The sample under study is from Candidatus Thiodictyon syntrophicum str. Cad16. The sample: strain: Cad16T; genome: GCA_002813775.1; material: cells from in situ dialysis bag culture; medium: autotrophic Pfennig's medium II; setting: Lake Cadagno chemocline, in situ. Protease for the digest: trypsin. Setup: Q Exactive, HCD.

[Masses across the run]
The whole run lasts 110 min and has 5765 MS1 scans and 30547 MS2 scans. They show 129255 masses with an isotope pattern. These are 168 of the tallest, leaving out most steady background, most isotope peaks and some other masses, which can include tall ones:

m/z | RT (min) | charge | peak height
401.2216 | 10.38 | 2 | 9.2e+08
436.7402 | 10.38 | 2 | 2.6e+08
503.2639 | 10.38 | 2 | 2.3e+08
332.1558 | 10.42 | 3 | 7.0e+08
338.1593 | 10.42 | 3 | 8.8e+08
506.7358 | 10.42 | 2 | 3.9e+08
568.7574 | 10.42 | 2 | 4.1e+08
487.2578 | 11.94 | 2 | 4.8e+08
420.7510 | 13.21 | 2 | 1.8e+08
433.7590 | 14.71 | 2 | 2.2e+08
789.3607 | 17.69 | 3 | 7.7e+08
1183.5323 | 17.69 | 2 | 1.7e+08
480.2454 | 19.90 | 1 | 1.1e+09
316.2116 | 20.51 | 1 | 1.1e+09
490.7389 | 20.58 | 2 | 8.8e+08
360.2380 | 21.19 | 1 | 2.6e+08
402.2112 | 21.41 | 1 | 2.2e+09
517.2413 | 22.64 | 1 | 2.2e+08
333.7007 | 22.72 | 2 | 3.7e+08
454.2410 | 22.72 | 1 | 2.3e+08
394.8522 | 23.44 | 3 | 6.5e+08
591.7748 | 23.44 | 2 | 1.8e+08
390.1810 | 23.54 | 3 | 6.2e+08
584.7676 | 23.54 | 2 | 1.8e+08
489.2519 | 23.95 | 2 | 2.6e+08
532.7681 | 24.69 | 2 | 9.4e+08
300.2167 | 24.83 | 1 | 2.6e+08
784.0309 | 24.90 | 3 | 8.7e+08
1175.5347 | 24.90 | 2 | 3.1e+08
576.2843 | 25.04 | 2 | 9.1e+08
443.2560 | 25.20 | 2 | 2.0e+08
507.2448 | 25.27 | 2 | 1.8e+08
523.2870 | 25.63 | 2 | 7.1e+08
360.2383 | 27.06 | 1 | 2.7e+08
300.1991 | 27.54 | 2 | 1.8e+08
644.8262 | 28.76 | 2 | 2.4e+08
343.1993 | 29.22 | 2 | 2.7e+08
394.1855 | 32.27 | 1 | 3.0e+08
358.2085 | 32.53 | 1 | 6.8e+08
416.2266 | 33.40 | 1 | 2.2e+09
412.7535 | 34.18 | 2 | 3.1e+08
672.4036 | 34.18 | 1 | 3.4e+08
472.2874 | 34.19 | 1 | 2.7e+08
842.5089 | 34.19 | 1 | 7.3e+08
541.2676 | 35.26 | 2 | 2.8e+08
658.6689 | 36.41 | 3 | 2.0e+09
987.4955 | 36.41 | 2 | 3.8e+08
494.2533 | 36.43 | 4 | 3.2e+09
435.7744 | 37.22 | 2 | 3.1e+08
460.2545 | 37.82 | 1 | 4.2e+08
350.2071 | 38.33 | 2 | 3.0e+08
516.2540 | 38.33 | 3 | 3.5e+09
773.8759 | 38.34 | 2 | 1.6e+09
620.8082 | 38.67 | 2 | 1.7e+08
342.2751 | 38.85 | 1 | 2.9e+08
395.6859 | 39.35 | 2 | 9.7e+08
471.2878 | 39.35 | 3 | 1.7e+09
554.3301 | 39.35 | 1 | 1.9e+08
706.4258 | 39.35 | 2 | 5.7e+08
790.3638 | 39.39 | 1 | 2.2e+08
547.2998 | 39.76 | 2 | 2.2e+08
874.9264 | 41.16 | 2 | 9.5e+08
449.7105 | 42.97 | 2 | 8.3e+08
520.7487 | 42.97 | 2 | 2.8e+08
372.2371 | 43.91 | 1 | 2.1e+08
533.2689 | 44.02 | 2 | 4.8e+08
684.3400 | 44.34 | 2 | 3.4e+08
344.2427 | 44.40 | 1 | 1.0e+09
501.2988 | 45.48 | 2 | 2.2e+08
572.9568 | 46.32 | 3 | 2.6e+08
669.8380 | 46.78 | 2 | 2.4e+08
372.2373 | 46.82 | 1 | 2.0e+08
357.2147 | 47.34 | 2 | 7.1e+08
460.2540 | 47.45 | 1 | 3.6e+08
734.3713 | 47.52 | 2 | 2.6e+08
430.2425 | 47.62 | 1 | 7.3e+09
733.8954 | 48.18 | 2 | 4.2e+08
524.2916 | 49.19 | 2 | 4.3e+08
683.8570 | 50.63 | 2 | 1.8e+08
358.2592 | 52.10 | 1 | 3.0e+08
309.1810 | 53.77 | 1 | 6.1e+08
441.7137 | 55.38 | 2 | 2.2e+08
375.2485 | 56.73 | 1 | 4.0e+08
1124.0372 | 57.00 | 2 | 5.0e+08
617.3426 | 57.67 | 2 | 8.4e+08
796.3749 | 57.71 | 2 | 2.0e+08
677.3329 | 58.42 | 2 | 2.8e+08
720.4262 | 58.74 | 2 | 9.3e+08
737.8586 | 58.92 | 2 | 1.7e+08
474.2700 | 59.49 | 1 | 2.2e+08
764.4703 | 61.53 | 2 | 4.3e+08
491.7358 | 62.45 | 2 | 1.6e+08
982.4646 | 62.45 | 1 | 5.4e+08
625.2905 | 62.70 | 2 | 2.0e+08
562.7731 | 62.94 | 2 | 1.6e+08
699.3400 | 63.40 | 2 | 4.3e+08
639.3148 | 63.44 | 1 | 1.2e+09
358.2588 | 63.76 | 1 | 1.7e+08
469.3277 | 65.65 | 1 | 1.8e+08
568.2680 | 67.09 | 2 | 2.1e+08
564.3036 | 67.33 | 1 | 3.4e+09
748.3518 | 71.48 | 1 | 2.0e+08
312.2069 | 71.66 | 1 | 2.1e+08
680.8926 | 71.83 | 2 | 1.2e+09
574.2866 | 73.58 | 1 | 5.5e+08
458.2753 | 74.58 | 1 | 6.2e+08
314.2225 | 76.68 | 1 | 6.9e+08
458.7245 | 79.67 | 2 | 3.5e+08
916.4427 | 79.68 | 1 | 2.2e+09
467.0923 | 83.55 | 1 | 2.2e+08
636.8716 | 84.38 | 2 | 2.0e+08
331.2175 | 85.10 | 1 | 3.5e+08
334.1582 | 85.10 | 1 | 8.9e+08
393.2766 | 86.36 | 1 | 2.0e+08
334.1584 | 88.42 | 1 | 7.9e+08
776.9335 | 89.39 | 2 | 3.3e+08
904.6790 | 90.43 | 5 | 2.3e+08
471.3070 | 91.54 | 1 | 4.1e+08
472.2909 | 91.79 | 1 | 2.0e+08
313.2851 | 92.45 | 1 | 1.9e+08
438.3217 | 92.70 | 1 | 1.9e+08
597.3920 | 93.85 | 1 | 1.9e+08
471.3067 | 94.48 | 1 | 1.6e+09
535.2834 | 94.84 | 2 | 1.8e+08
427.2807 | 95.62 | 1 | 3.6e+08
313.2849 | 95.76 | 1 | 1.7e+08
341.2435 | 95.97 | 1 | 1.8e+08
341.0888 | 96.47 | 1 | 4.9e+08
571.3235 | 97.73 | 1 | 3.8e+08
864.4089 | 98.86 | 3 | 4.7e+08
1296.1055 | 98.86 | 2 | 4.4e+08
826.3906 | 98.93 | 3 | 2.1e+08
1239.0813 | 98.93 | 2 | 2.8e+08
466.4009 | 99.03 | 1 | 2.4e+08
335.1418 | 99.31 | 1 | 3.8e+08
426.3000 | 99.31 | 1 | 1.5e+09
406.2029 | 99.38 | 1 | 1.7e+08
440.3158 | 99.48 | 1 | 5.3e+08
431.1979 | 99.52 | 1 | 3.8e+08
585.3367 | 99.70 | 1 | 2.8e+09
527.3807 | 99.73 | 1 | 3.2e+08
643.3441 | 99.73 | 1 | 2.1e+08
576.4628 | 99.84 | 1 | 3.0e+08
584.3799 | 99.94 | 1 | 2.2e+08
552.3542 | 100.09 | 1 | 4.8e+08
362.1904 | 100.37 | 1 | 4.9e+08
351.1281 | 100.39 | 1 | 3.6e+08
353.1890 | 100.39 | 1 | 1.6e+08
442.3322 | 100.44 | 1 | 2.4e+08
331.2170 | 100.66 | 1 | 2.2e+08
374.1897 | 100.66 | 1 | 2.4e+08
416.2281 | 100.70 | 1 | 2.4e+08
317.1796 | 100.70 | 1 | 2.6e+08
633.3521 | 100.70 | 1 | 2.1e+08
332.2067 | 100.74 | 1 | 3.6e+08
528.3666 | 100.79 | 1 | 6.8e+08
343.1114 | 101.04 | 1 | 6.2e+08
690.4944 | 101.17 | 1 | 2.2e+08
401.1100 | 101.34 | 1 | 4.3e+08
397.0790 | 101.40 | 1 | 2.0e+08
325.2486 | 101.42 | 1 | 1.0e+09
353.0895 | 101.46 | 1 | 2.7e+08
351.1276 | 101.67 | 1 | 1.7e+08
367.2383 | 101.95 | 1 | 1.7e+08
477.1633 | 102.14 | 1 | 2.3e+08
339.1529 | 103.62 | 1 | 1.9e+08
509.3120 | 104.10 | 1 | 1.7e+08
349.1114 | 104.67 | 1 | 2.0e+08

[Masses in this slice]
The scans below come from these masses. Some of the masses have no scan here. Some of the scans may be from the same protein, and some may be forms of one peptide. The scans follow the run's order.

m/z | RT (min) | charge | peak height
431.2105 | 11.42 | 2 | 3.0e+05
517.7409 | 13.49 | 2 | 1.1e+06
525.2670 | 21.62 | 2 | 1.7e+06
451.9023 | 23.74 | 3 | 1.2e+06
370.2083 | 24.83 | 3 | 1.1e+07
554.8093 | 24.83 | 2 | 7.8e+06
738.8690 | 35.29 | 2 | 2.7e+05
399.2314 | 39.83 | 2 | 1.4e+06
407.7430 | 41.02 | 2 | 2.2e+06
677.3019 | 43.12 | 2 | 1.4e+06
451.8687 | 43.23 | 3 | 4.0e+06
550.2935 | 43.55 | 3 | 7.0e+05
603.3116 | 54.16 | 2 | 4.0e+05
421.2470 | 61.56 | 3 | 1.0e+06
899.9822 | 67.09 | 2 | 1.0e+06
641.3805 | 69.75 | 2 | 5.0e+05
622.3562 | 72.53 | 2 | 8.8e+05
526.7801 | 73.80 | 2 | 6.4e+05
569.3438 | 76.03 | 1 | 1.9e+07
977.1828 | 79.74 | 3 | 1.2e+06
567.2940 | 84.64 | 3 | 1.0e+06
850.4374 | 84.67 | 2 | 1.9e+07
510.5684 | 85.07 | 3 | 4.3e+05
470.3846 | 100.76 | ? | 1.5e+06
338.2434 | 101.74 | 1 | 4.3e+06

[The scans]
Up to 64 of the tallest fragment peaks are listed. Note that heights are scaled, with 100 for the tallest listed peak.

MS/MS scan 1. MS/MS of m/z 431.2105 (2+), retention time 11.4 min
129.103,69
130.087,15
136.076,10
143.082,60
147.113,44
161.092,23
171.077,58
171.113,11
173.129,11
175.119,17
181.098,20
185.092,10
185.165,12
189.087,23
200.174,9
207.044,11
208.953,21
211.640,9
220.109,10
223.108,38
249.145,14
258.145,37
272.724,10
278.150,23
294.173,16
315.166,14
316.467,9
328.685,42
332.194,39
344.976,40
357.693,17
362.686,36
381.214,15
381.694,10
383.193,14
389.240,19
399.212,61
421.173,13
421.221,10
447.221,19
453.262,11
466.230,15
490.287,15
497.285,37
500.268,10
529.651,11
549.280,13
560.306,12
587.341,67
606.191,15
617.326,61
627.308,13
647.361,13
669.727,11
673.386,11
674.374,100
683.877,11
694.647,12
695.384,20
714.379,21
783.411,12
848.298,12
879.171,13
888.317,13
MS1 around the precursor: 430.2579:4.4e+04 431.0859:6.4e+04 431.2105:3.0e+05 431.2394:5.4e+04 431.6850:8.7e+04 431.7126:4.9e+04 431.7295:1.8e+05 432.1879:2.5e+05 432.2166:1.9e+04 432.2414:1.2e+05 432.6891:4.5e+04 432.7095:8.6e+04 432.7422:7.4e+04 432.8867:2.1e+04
First choice: M[Oxidation]PGLDGQK, probability 98%
Labelled peaks: y1 at 147.113; y3 at 332.194; y4 at 447.221; y5 at 560.306; y6 at 617.326; y7 at 714.379; y7++ at 357.693; y1-H2O at 129.103; y1-NH3 at 130.087; y2-NH3 at 258.145; y3-NH3 at 315.166; b2-CH4SO at 181.098; b5-CH4SO at 466.230; precursor-CH4SO++ at 399.212

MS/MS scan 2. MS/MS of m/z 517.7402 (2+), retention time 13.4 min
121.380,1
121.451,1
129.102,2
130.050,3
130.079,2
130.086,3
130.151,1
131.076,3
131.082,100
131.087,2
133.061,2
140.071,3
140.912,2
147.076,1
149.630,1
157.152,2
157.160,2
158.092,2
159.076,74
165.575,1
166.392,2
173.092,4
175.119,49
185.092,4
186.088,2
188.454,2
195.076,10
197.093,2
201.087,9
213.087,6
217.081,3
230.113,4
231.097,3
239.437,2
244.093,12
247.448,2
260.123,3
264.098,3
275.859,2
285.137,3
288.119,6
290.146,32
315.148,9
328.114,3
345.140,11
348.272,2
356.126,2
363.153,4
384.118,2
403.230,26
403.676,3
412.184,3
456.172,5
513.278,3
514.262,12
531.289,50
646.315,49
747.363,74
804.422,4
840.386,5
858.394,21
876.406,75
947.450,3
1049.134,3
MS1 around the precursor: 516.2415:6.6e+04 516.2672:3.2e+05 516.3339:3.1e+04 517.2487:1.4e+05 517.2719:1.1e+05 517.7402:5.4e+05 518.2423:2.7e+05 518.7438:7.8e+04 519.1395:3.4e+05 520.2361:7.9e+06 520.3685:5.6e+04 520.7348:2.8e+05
First choice: SAETDQIDR, probability 99%
Labelled peaks: y1 at 175.119; y2 at 290.146; y3 at 403.230; y4 at 531.289; y5 at 646.315; y6 at 747.363; y7 at 876.406; y8 at 947.450; b2 at 159.076; b3 at 288.119; y1-NH3 at 158.092; y4-H2O at 513.278; y4-NH3 at 514.262; y5-NH3++ at 315.148; y7-H2O at 858.394; a2 at 131.082; a3 at 260.123; int(AE-CO) at 173.092; int(AE) at 201.087; int(ET-H2O) at 213.087; int(TD) at 217.081; int(ET) at 231.097; int(DQ) at 244.093; int(TDQ) at 345.140

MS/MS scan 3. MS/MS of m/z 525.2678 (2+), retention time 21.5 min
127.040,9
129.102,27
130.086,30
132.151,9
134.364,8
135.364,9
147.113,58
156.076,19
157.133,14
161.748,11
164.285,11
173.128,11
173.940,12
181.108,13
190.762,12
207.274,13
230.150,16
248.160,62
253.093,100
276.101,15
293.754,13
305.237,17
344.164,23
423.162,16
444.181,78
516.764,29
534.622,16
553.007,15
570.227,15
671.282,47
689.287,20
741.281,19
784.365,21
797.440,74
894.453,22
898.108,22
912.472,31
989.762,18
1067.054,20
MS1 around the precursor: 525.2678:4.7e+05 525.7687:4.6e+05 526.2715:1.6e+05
First choice: HDSTFTLTK, probability 99%
Labelled peaks: y1 at 147.113; y2 at 248.160; y7 at 797.440; y8 at 912.472; b2 at 253.093; b6 at 689.287; y1-H2O at 129.102; y1-NH3 at 130.086; y2-H2O at 230.150; y8-H2O at 894.453; b4-H2O at 423.162; b5-H2O at 570.227; b6-H2O at 671.282; b7-H2O at 784.365

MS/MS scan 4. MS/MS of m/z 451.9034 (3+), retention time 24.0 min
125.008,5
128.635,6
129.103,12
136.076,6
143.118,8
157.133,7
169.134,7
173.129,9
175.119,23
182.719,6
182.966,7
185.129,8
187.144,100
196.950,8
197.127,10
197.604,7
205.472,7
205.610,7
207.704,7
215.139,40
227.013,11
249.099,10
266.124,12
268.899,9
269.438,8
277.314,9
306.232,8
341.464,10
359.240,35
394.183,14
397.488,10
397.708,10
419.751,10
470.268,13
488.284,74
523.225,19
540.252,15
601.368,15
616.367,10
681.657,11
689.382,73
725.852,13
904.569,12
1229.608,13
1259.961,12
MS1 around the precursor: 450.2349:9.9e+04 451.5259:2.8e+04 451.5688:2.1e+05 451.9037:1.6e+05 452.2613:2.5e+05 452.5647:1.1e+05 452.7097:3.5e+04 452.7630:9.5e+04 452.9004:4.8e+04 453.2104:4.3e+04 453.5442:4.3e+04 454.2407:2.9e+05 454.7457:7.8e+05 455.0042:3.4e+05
First choice: HQAGEQTLELAR at M+1, probability 99%
Labelled peaks: y1 at 175.119; y3 at 359.240; y4 at 488.284; y5 at 601.368; b2 at 266.124; b4 at 394.183; b5 at 523.225; y4-H2O at 470.268; b2-NH3 at 249.099

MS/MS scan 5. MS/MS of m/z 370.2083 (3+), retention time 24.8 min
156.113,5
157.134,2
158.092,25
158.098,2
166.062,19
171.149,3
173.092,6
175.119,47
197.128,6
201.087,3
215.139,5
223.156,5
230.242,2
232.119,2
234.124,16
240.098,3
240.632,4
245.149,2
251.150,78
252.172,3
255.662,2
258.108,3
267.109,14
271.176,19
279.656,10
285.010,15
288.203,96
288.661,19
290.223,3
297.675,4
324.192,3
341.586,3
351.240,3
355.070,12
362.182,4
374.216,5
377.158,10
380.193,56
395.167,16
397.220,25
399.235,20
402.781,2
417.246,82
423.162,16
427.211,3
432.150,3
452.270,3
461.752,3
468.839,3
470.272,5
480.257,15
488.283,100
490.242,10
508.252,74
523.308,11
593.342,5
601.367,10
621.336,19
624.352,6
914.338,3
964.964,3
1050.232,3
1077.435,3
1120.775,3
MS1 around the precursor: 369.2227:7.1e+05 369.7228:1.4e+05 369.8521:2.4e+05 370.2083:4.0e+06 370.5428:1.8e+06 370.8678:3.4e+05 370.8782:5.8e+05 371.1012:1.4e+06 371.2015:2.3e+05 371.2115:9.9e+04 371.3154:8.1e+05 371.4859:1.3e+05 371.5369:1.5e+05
First choice: IHEQIAELR, probability 99%
Labelled peaks: y1 at 175.119; y2 at 288.203; y3 at 417.246; y4 at 488.283; y5 at 601.367; b2 at 251.150; b3 at 380.193; b4 at 508.252; b5 at 621.336; y1-NH3 at 158.092; y2-NH3 at 271.176; y3-H2O at 399.235; y4-H2O at 470.272; b3-H2O at 362.182; b4-H2O at 490.242; a2 at 223.156; a4 at 480.257; a5 at 593.342; int(AE-CO) at 173.092; int(AE) at 201.087; int(EQ-H2O) at 240.098; int(EQ) at 258.108; int(HE) at 267.109; int(HEQ-H2O) at 377.158; int(HEQ) at 395.167

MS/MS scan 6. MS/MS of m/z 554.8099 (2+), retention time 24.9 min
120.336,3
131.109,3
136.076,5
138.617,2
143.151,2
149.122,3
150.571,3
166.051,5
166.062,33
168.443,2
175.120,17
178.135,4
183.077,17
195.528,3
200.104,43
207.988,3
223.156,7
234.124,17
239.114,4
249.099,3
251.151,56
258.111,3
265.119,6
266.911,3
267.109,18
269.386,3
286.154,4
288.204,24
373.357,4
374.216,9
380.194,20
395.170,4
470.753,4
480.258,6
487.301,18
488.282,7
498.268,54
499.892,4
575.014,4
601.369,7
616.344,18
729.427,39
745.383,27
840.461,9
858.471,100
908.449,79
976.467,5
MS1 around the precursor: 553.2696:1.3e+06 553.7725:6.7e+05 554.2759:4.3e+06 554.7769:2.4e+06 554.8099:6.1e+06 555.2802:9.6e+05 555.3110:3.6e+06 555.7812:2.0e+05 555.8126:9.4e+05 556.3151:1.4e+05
The same neutral mass as scan 5, at another charge and at about the same time. The peaks in common include that scan's b2, b3, y1, y2, y4 and y5.
First choice: IHEQIAELR, probability 99%
Labelled peaks: y1 at 175.120; y2 at 288.204; y4 at 488.282; y5 at 601.369; y6 at 729.427; y7 at 858.471; y8++ at 498.268; b2 at 251.151; b3 at 380.194; y7-H2O at 840.461; a2 at 223.156; int(HE-CO) at 239.114; int(HE-H2O) at 249.099; int(EQ) at 258.111; int(HE) at 267.109; int(HEQ) at 395.170

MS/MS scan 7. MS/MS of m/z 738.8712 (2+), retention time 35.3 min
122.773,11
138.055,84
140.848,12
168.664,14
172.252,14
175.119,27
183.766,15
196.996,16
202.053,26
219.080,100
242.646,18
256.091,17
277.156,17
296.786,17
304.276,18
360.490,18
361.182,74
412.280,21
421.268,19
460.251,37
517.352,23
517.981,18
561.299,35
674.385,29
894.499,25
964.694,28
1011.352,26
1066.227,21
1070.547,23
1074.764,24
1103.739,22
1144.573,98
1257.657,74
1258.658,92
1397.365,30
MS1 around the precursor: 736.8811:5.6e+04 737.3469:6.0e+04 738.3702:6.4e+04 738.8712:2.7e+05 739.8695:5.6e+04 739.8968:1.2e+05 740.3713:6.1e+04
First choice: AM[Oxidation]LGGQNNLTVADR at M+1, probability 99%
Labelled peaks: y1 at 175.119; y3 at 361.182; y4 at 460.251; y5 at 561.299; y6 at 674.385; y11 at 1144.573; y12 at 1257.657; b2 at 219.080; y12 M+1 at 1258.658

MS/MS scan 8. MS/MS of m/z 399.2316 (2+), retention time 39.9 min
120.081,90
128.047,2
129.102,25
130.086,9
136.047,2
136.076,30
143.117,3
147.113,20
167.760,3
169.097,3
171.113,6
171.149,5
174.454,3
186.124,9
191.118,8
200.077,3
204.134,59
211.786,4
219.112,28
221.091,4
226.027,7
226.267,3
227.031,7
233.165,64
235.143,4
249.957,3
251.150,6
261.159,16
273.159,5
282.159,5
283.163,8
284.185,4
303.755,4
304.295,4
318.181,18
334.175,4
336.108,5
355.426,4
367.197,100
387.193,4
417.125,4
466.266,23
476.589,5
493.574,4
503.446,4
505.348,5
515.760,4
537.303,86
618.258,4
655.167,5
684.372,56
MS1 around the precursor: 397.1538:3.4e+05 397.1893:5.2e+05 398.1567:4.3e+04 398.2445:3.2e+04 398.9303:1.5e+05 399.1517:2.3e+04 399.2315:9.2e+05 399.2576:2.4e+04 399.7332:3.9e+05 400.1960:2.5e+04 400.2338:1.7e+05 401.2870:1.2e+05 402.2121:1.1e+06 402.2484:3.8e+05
First choice: IFAVYGK, probability 99%
Labelled peaks: y1 at 147.113; y2 at 204.134; y3 at 367.197; y4 at 466.266; y5 at 537.303; y6 at 684.372; b2 at 261.159; y1-H2O at 129.102; y1-NH3 at 130.086; y2-H2O at 186.124; y6-NH3++ at 334.175; a2 at 233.165; int(AV-CO) at 143.117; int(AV) at 171.113; int(FA-CO) at 191.118; int(FA) at 219.112; int(YG) at 221.091; int(FAV) at 318.181; F immonium at 120.081; Y immonium at 136.076

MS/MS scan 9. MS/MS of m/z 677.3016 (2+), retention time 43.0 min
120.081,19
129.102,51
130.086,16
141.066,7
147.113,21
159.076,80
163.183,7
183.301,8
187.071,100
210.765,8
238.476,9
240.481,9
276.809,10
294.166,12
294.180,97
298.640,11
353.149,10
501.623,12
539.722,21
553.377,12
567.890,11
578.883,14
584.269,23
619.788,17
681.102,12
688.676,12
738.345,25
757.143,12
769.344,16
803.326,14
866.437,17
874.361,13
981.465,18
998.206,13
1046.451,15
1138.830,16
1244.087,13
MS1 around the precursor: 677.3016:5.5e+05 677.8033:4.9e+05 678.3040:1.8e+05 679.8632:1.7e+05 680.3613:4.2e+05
First choice: DAADDKWEEFK, probability 99%
Labelled peaks: y1 at 147.113; y2 at 294.180; y5 at 738.345; y6 at 866.437; y7 at 981.465; y9++ at 584.269; y10++ at 619.788; b2 at 187.071; y1-H2O at 129.102; y1-NH3 at 130.086; a2 at 159.076; F immonium at 120.081

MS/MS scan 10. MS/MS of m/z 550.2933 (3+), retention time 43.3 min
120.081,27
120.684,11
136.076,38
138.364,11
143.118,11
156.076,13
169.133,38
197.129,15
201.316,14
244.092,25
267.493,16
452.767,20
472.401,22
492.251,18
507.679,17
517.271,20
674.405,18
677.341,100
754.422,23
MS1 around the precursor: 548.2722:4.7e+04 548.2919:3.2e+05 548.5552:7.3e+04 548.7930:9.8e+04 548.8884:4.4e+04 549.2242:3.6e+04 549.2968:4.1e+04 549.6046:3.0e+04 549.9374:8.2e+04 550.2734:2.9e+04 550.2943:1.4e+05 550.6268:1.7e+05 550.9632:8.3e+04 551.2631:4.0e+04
First choice: VPVGEDQVAHVELTR, probability 60% or none of these, probability 40%
Labelled peaks: y6 at 754.422; y12++ at 677.341; y14+++ at 517.271; b2 at 197.129; a2 at 169.133

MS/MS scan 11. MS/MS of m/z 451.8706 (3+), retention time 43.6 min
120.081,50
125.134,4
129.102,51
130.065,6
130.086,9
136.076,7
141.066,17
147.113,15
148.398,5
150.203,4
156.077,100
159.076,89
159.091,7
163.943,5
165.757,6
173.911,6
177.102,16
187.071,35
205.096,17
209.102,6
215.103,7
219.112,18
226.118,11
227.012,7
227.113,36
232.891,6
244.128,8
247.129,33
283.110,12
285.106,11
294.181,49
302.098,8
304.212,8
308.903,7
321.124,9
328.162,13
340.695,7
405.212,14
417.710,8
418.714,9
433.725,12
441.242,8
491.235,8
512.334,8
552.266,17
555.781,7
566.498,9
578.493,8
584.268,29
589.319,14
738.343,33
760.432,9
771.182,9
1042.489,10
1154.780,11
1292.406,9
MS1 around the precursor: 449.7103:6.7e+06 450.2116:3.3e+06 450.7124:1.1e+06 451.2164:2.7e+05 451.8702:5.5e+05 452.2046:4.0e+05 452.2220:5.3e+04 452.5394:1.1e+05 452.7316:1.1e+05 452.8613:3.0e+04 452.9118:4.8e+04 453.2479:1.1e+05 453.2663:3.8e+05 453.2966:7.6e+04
The same neutral mass as scan 9, in a different charge state. Recurring here: that scan's b2, y1, y2, y5 and y9++.
First choice: DAADDKWEEFK, probability 99%
Labelled peaks: y1 at 147.113; y2 at 294.181; y4 at 552.266; y5 at 738.343; y6++ at 433.725; y7++ at 491.235; y9++ at 584.268; b2 at 187.071; y1-H2O at 129.102; y1-NH3 at 130.086; y3-H2O at 405.212; a2 at 159.076; int(ADD) at 302.098; F immonium at 120.081; W immonium at 159.091

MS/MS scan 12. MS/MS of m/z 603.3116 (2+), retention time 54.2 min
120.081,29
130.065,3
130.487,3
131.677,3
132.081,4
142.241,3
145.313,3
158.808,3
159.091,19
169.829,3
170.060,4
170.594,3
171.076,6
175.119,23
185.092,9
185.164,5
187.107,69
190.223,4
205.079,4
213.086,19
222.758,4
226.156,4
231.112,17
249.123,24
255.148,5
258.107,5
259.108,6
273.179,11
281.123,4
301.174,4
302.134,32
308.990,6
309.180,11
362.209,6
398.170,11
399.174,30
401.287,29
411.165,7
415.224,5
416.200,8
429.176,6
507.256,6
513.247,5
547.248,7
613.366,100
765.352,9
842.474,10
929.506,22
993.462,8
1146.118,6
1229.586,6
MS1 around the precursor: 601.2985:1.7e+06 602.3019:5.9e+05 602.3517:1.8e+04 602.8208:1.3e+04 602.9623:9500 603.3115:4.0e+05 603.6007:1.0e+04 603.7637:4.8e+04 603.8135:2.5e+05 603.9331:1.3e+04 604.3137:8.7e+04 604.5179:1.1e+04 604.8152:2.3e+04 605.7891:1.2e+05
First choice: EFSTQPDLLR, probability 85% or none of these, probability 15%
Labelled peaks: y1 at 175.119; y3 at 401.287; y5 at 613.366; y7 at 842.474; y8 at 929.506; y6-H2O++ at 362.209; b2-H2O at 259.108; a2 at 249.123; F immonium at 120.081

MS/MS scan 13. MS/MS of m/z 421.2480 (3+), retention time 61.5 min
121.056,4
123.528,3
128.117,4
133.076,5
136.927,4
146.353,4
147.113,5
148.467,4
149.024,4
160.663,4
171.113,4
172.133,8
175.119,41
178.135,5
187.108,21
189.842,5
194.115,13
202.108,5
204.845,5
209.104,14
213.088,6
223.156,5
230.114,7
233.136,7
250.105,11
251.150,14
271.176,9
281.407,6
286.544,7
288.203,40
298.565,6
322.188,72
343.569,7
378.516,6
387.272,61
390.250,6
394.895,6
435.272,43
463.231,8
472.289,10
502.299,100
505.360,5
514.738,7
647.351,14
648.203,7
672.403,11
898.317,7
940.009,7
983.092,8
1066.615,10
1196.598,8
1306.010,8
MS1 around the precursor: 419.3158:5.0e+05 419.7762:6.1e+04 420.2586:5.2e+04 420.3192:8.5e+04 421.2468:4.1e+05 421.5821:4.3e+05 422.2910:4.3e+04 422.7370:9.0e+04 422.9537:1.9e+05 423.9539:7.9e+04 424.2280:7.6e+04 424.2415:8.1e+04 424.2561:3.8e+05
First choice: LAHLPDLDVIR, probability 98%
Labelled peaks: y1 at 175.119; y2 at 288.203; y3 at 387.272; y4 at 502.299; b3 at 322.188; b4 at 435.272; b6 at 647.351; y2-NH3 at 271.176; int(AH) at 209.104; int(PD) at 213.088; int(HL-CO) at 223.156; int(HL) at 251.150; int(HLPD) at 463.231

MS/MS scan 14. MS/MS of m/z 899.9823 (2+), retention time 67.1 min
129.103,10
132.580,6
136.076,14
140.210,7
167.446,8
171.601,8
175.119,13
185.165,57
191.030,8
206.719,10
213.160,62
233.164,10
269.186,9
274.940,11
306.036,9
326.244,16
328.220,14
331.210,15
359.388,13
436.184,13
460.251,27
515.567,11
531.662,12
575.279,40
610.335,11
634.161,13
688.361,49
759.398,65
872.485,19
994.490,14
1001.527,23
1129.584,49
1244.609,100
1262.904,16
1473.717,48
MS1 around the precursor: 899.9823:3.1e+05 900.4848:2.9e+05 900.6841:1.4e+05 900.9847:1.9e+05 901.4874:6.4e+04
First choice: VLLTQDQEIAIDEGVR, probability 99%
Labelled peaks: y1 at 175.119; y3 at 331.210; y4 at 460.251; y5 at 575.279; y6 at 688.361; y7 at 759.398; y8 at 872.485; y9 at 1001.527; y10 at 1129.584; y11 at 1244.609; y13 at 1473.717; b2 at 213.160; b3 at 326.244; a2 at 185.165; int(LLT) at 328.220

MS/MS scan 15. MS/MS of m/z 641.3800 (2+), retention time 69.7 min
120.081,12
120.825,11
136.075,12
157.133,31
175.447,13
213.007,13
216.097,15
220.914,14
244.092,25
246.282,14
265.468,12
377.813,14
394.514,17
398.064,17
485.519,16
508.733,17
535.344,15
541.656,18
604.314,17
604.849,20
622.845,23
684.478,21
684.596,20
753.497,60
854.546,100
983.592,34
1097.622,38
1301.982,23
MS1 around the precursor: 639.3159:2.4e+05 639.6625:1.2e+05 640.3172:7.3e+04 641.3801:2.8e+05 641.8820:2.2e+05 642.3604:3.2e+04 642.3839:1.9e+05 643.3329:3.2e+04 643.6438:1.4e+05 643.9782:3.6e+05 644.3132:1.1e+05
First choice: ALNETLPLALAR, probability 90%
Labelled peaks: y7 at 753.497; y8 at 854.546; y9 at 983.592; y10 at 1097.622; a2 at 157.133; int(NE-CO) at 216.097; int(NE) at 244.092

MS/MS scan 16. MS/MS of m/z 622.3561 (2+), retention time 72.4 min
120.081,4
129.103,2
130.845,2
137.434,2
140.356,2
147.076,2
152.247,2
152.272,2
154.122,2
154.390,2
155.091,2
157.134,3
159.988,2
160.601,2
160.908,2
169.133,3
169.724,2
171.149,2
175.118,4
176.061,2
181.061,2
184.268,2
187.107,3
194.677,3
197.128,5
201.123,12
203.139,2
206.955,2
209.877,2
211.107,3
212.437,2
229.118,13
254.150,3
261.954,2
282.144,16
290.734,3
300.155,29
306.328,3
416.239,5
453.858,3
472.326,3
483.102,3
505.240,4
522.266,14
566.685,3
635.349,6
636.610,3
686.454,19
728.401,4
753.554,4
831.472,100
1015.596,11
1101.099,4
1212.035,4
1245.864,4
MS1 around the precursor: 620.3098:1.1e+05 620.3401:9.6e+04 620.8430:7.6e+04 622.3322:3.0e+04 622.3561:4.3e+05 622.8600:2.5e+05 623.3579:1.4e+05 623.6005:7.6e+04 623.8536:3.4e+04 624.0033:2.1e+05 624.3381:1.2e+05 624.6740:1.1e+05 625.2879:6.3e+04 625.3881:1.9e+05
First choice: EVALPVLPYSR, probability 99%
Labelled peaks: y1 at 175.118; y4 at 522.266; y5 at 635.349; y7 at 831.472; y7++ at 416.239; y9 at 1015.596; b2 at 229.118; b3 at 300.155; y4-NH3 at 505.240; b2-H2O at 211.107; b3-H2O at 282.144; a2 at 201.123; int(PV-CO) at 169.133; int(PV) at 197.128

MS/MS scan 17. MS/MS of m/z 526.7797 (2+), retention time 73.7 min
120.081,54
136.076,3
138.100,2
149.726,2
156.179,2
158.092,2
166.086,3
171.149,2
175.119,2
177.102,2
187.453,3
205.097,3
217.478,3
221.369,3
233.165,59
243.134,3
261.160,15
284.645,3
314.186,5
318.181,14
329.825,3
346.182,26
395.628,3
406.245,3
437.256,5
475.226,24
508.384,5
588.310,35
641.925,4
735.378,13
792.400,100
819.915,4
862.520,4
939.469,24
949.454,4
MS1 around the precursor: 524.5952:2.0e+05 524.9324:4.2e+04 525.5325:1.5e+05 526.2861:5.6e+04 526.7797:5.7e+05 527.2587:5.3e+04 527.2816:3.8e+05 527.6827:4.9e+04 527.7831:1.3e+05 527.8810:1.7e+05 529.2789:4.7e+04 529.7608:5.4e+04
First choice: LFGFLEGGGR, probability 99%
Labelled peaks: y1 at 175.119; y4 at 346.182; y5 at 475.226; y6 at 588.310; y7 at 735.378; y8 at 792.400; y9 at 939.469; b2 at 261.160; b3 at 318.181; y1-NH3 at 158.092; a2 at 233.165; int(FG-CO) at 177.102; int(FG) at 205.097; int(LE) at 243.134; F immonium at 120.081

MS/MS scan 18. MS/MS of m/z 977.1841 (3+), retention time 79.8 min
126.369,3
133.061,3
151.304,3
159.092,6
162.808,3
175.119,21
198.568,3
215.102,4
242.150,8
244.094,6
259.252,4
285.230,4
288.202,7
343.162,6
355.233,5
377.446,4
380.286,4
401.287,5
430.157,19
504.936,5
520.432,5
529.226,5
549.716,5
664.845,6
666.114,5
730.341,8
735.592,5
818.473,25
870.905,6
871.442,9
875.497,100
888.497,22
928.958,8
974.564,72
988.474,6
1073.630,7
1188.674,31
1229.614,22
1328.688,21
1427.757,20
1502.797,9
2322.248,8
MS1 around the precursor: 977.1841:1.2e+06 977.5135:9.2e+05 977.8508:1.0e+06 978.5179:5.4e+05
First choice: AAVLVHPEAPDEVVDQADVVGSTTQLIR, probability 99%
Labelled peaks: y1 at 175.119; y2 at 288.202; y3 at 401.287; y7 at 818.473; y8 at 875.497; y9 at 974.564; y10 at 1073.630; y14 at 1502.797; b3 at 242.150; b4 at 355.233; b9 at 888.497; b12 at 1229.614; b13 at 1328.688; b13++ at 664.845; b14 at 1427.757; b17++ at 871.442; b18++ at 928.958; int(VD) at 215.102; int(DQ) at 244.094; int(VDQ) at 343.162; int(DQAD) at 430.157

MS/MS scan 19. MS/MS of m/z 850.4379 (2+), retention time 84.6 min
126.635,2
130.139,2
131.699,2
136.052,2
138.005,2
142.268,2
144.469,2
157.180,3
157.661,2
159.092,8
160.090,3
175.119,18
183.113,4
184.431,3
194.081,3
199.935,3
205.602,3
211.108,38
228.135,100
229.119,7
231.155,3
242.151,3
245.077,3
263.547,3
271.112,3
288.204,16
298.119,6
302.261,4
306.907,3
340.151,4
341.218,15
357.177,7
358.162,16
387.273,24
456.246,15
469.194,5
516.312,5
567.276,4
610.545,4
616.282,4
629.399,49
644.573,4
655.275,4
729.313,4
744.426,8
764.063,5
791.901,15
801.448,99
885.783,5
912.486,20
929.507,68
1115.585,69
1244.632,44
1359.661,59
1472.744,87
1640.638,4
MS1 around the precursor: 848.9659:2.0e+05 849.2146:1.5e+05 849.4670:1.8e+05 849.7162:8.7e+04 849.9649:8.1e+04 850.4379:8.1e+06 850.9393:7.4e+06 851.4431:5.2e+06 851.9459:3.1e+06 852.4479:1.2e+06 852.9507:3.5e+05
First choice: VQLDEWQGDLEVLR, probability 99%
Labelled peaks: y1 at 175.119; y2 at 288.204; y3 at 387.273; y4 at 516.312; y5 at 629.399; y6 at 744.426; y7 at 801.448; y8 at 929.507; y9 at 1115.585; y10 at 1244.632; y11 at 1359.661; y12 at 1472.744; b2 at 228.135; b3 at 341.218; b4 at 456.246; y8-NH3 at 912.486; y13-H2O++ at 791.901; b2-NH3 at 211.108; b5-H2O at 567.276; int(LD) at 229.119; int(QL) at 242.151; int(DE) at 245.077; int(LDE-H2O) at 340.151; int(QLD) at 357.177; int(LDE) at 358.162; W immonium at 159.092

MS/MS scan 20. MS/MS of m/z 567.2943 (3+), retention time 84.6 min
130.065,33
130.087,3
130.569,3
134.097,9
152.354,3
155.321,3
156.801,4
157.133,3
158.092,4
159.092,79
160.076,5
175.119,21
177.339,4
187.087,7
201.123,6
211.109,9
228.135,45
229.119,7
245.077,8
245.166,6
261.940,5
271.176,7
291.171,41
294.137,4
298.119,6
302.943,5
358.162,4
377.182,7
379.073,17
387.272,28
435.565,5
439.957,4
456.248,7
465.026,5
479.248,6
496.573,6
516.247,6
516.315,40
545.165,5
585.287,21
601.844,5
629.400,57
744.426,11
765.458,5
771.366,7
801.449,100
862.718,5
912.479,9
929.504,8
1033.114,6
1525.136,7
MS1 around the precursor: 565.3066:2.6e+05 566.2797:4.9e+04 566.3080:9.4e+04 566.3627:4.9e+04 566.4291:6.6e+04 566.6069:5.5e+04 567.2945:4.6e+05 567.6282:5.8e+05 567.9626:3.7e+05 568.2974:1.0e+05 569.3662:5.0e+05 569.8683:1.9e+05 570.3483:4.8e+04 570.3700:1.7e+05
The same neutral mass as scan 19, in a different charge state and at about the same time. The peaks in common include that scan's b4, y1, y3, y4, y5, y6, y7 and y8.
First choice: VQLDEWQGDLEVLR, probability 99%
Labelled peaks: y1 at 175.119; y3 at 387.272; y4 at 516.315; y5 at 629.400; y6 at 744.426; y7 at 801.449; y8 at 929.504; b2 at 228.135; b4 at 456.248; b5 at 585.287; b6 at 771.366; y1-NH3 at 158.092; y2-NH3 at 271.176; y8-NH3 at 912.479; b2-NH3 at 211.109; int(LD-CO) at 201.123; int(LD) at 229.119; int(DE) at 245.077; int(LDE) at 358.162; W immonium at 159.092

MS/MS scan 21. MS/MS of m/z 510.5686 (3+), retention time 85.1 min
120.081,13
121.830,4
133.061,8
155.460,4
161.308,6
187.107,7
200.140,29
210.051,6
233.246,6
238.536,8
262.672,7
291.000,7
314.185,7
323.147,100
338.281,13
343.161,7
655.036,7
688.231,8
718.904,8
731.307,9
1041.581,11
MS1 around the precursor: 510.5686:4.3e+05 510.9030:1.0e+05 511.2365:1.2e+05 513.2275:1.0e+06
First choice: not identified

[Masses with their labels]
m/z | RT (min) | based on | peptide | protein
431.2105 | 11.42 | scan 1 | M[Oxidation]PGLDGQK | Tryptophan--tRNA ligase (A0A2K8U858)
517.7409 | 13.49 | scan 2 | SAETDQIDR | bchL
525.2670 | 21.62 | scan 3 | HDSTFTLTK | bchL
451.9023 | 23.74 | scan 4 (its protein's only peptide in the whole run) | HQAGEQTLELAR at M+1 | murG (rests on one peptide)
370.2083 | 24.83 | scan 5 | IHEQIAELR | Coiled coil domain-containing protein (A0A2K8U8H0)
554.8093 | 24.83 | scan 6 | IHEQIAELR | Coiled coil domain-containing protein (A0A2K8U8H0)
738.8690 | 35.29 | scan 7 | AM[Oxidation]LGGQNNLTVADR at M+1 | Tryptophan--tRNA ligase (A0A2K8U858)
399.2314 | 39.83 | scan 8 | IFAVYGK | bchL
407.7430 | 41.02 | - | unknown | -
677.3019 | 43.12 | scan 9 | DAADDKWEEFK | Coiled coil domain-containing protein (A0A2K8U8H0)
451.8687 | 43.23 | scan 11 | DAADDKWEEFK | Coiled coil domain-containing protein (A0A2K8U8H0)
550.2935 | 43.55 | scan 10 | VPVGEDQVAHVELTR (uncertain) | Tryptophan--tRNA ligase (A0A2K8U858), if the peptide is right
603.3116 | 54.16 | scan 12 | EFSTQPDLLR | Tryptophan--tRNA ligase (A0A2K8U858)
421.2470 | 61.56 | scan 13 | LAHLPDLDVIR | bchL
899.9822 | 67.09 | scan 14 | VLLTQDQEIAIDEGVR | Quinolinate synthase (A0A2K8UA13)
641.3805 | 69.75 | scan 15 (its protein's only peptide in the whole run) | ALNETLPLALAR | murG (rests on one peptide)
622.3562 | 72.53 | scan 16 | EVALPVLPYSR | bchL
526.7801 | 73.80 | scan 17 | LFGFLEGGGR | Tryptophan--tRNA ligase (A0A2K8U858)
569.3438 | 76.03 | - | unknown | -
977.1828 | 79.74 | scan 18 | AAVLVHPEAPDEVVDQADVVGSTTQLIR | Quinolinate synthase (A0A2K8UA13)
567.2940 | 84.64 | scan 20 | VQLDEWQGDLEVLR | Coiled coil domain-containing protein (A0A2K8U8H0)
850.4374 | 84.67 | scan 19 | VQLDEWQGDLEVLR | Coiled coil domain-containing protein (A0A2K8U8H0)
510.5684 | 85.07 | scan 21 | unknown | -
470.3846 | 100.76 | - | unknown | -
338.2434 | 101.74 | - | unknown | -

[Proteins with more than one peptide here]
- Scans 1, 7, 12 and 17: 4 peptides of Tryptophan--tRNA ligase (THSYN_12965, A0A2K8U858, Candidatus Thiodictyon). These scans cover residues 222-235, 238-247, 263-270 and 366-375 of its 404 residues. Scan 10 may belong here too.
- Scans 2, 3, 8, 13 and 16: 5 peptides of Light-independent protochlorophyllide reductase iron-sulfur ATP-binding protein (bchL, A0A2K8UIM6, Candidatus Thiodictyon). These scans cover residues 4-14, 39-45, 77-85, 219-227 and 237-247 of its 303 residues.
- Scans 4 and 15: 2 peptides of UDP-N-acetylglucosamine--N-acetylmuramyl-(pentapeptide) pyrophosphoryl-undecaprenol N-acetylglucosamine transferase (murG, A0A2K8U3G5, Candidatus Thiodictyon). These scans cover residues 196-207 and 218-229 of its 364 residues.
- Scans 5, 6, 9, 11, 19 and 20: 3 peptides of Coiled coil domain-containing protein (THSYN_13615, A0A2K8U8H0, Candidatus Thiodictyon). These scans cover residues 13-26, 40-48 and 63-73 of its 99 residues.
- Scans 14 and 18: 2 peptides of Quinolinate synthase (THSYN_13610, A0A2K8UA13, Candidatus Thiodictyon). These scans cover residues 225-252 and 315-330 of its 348 residues.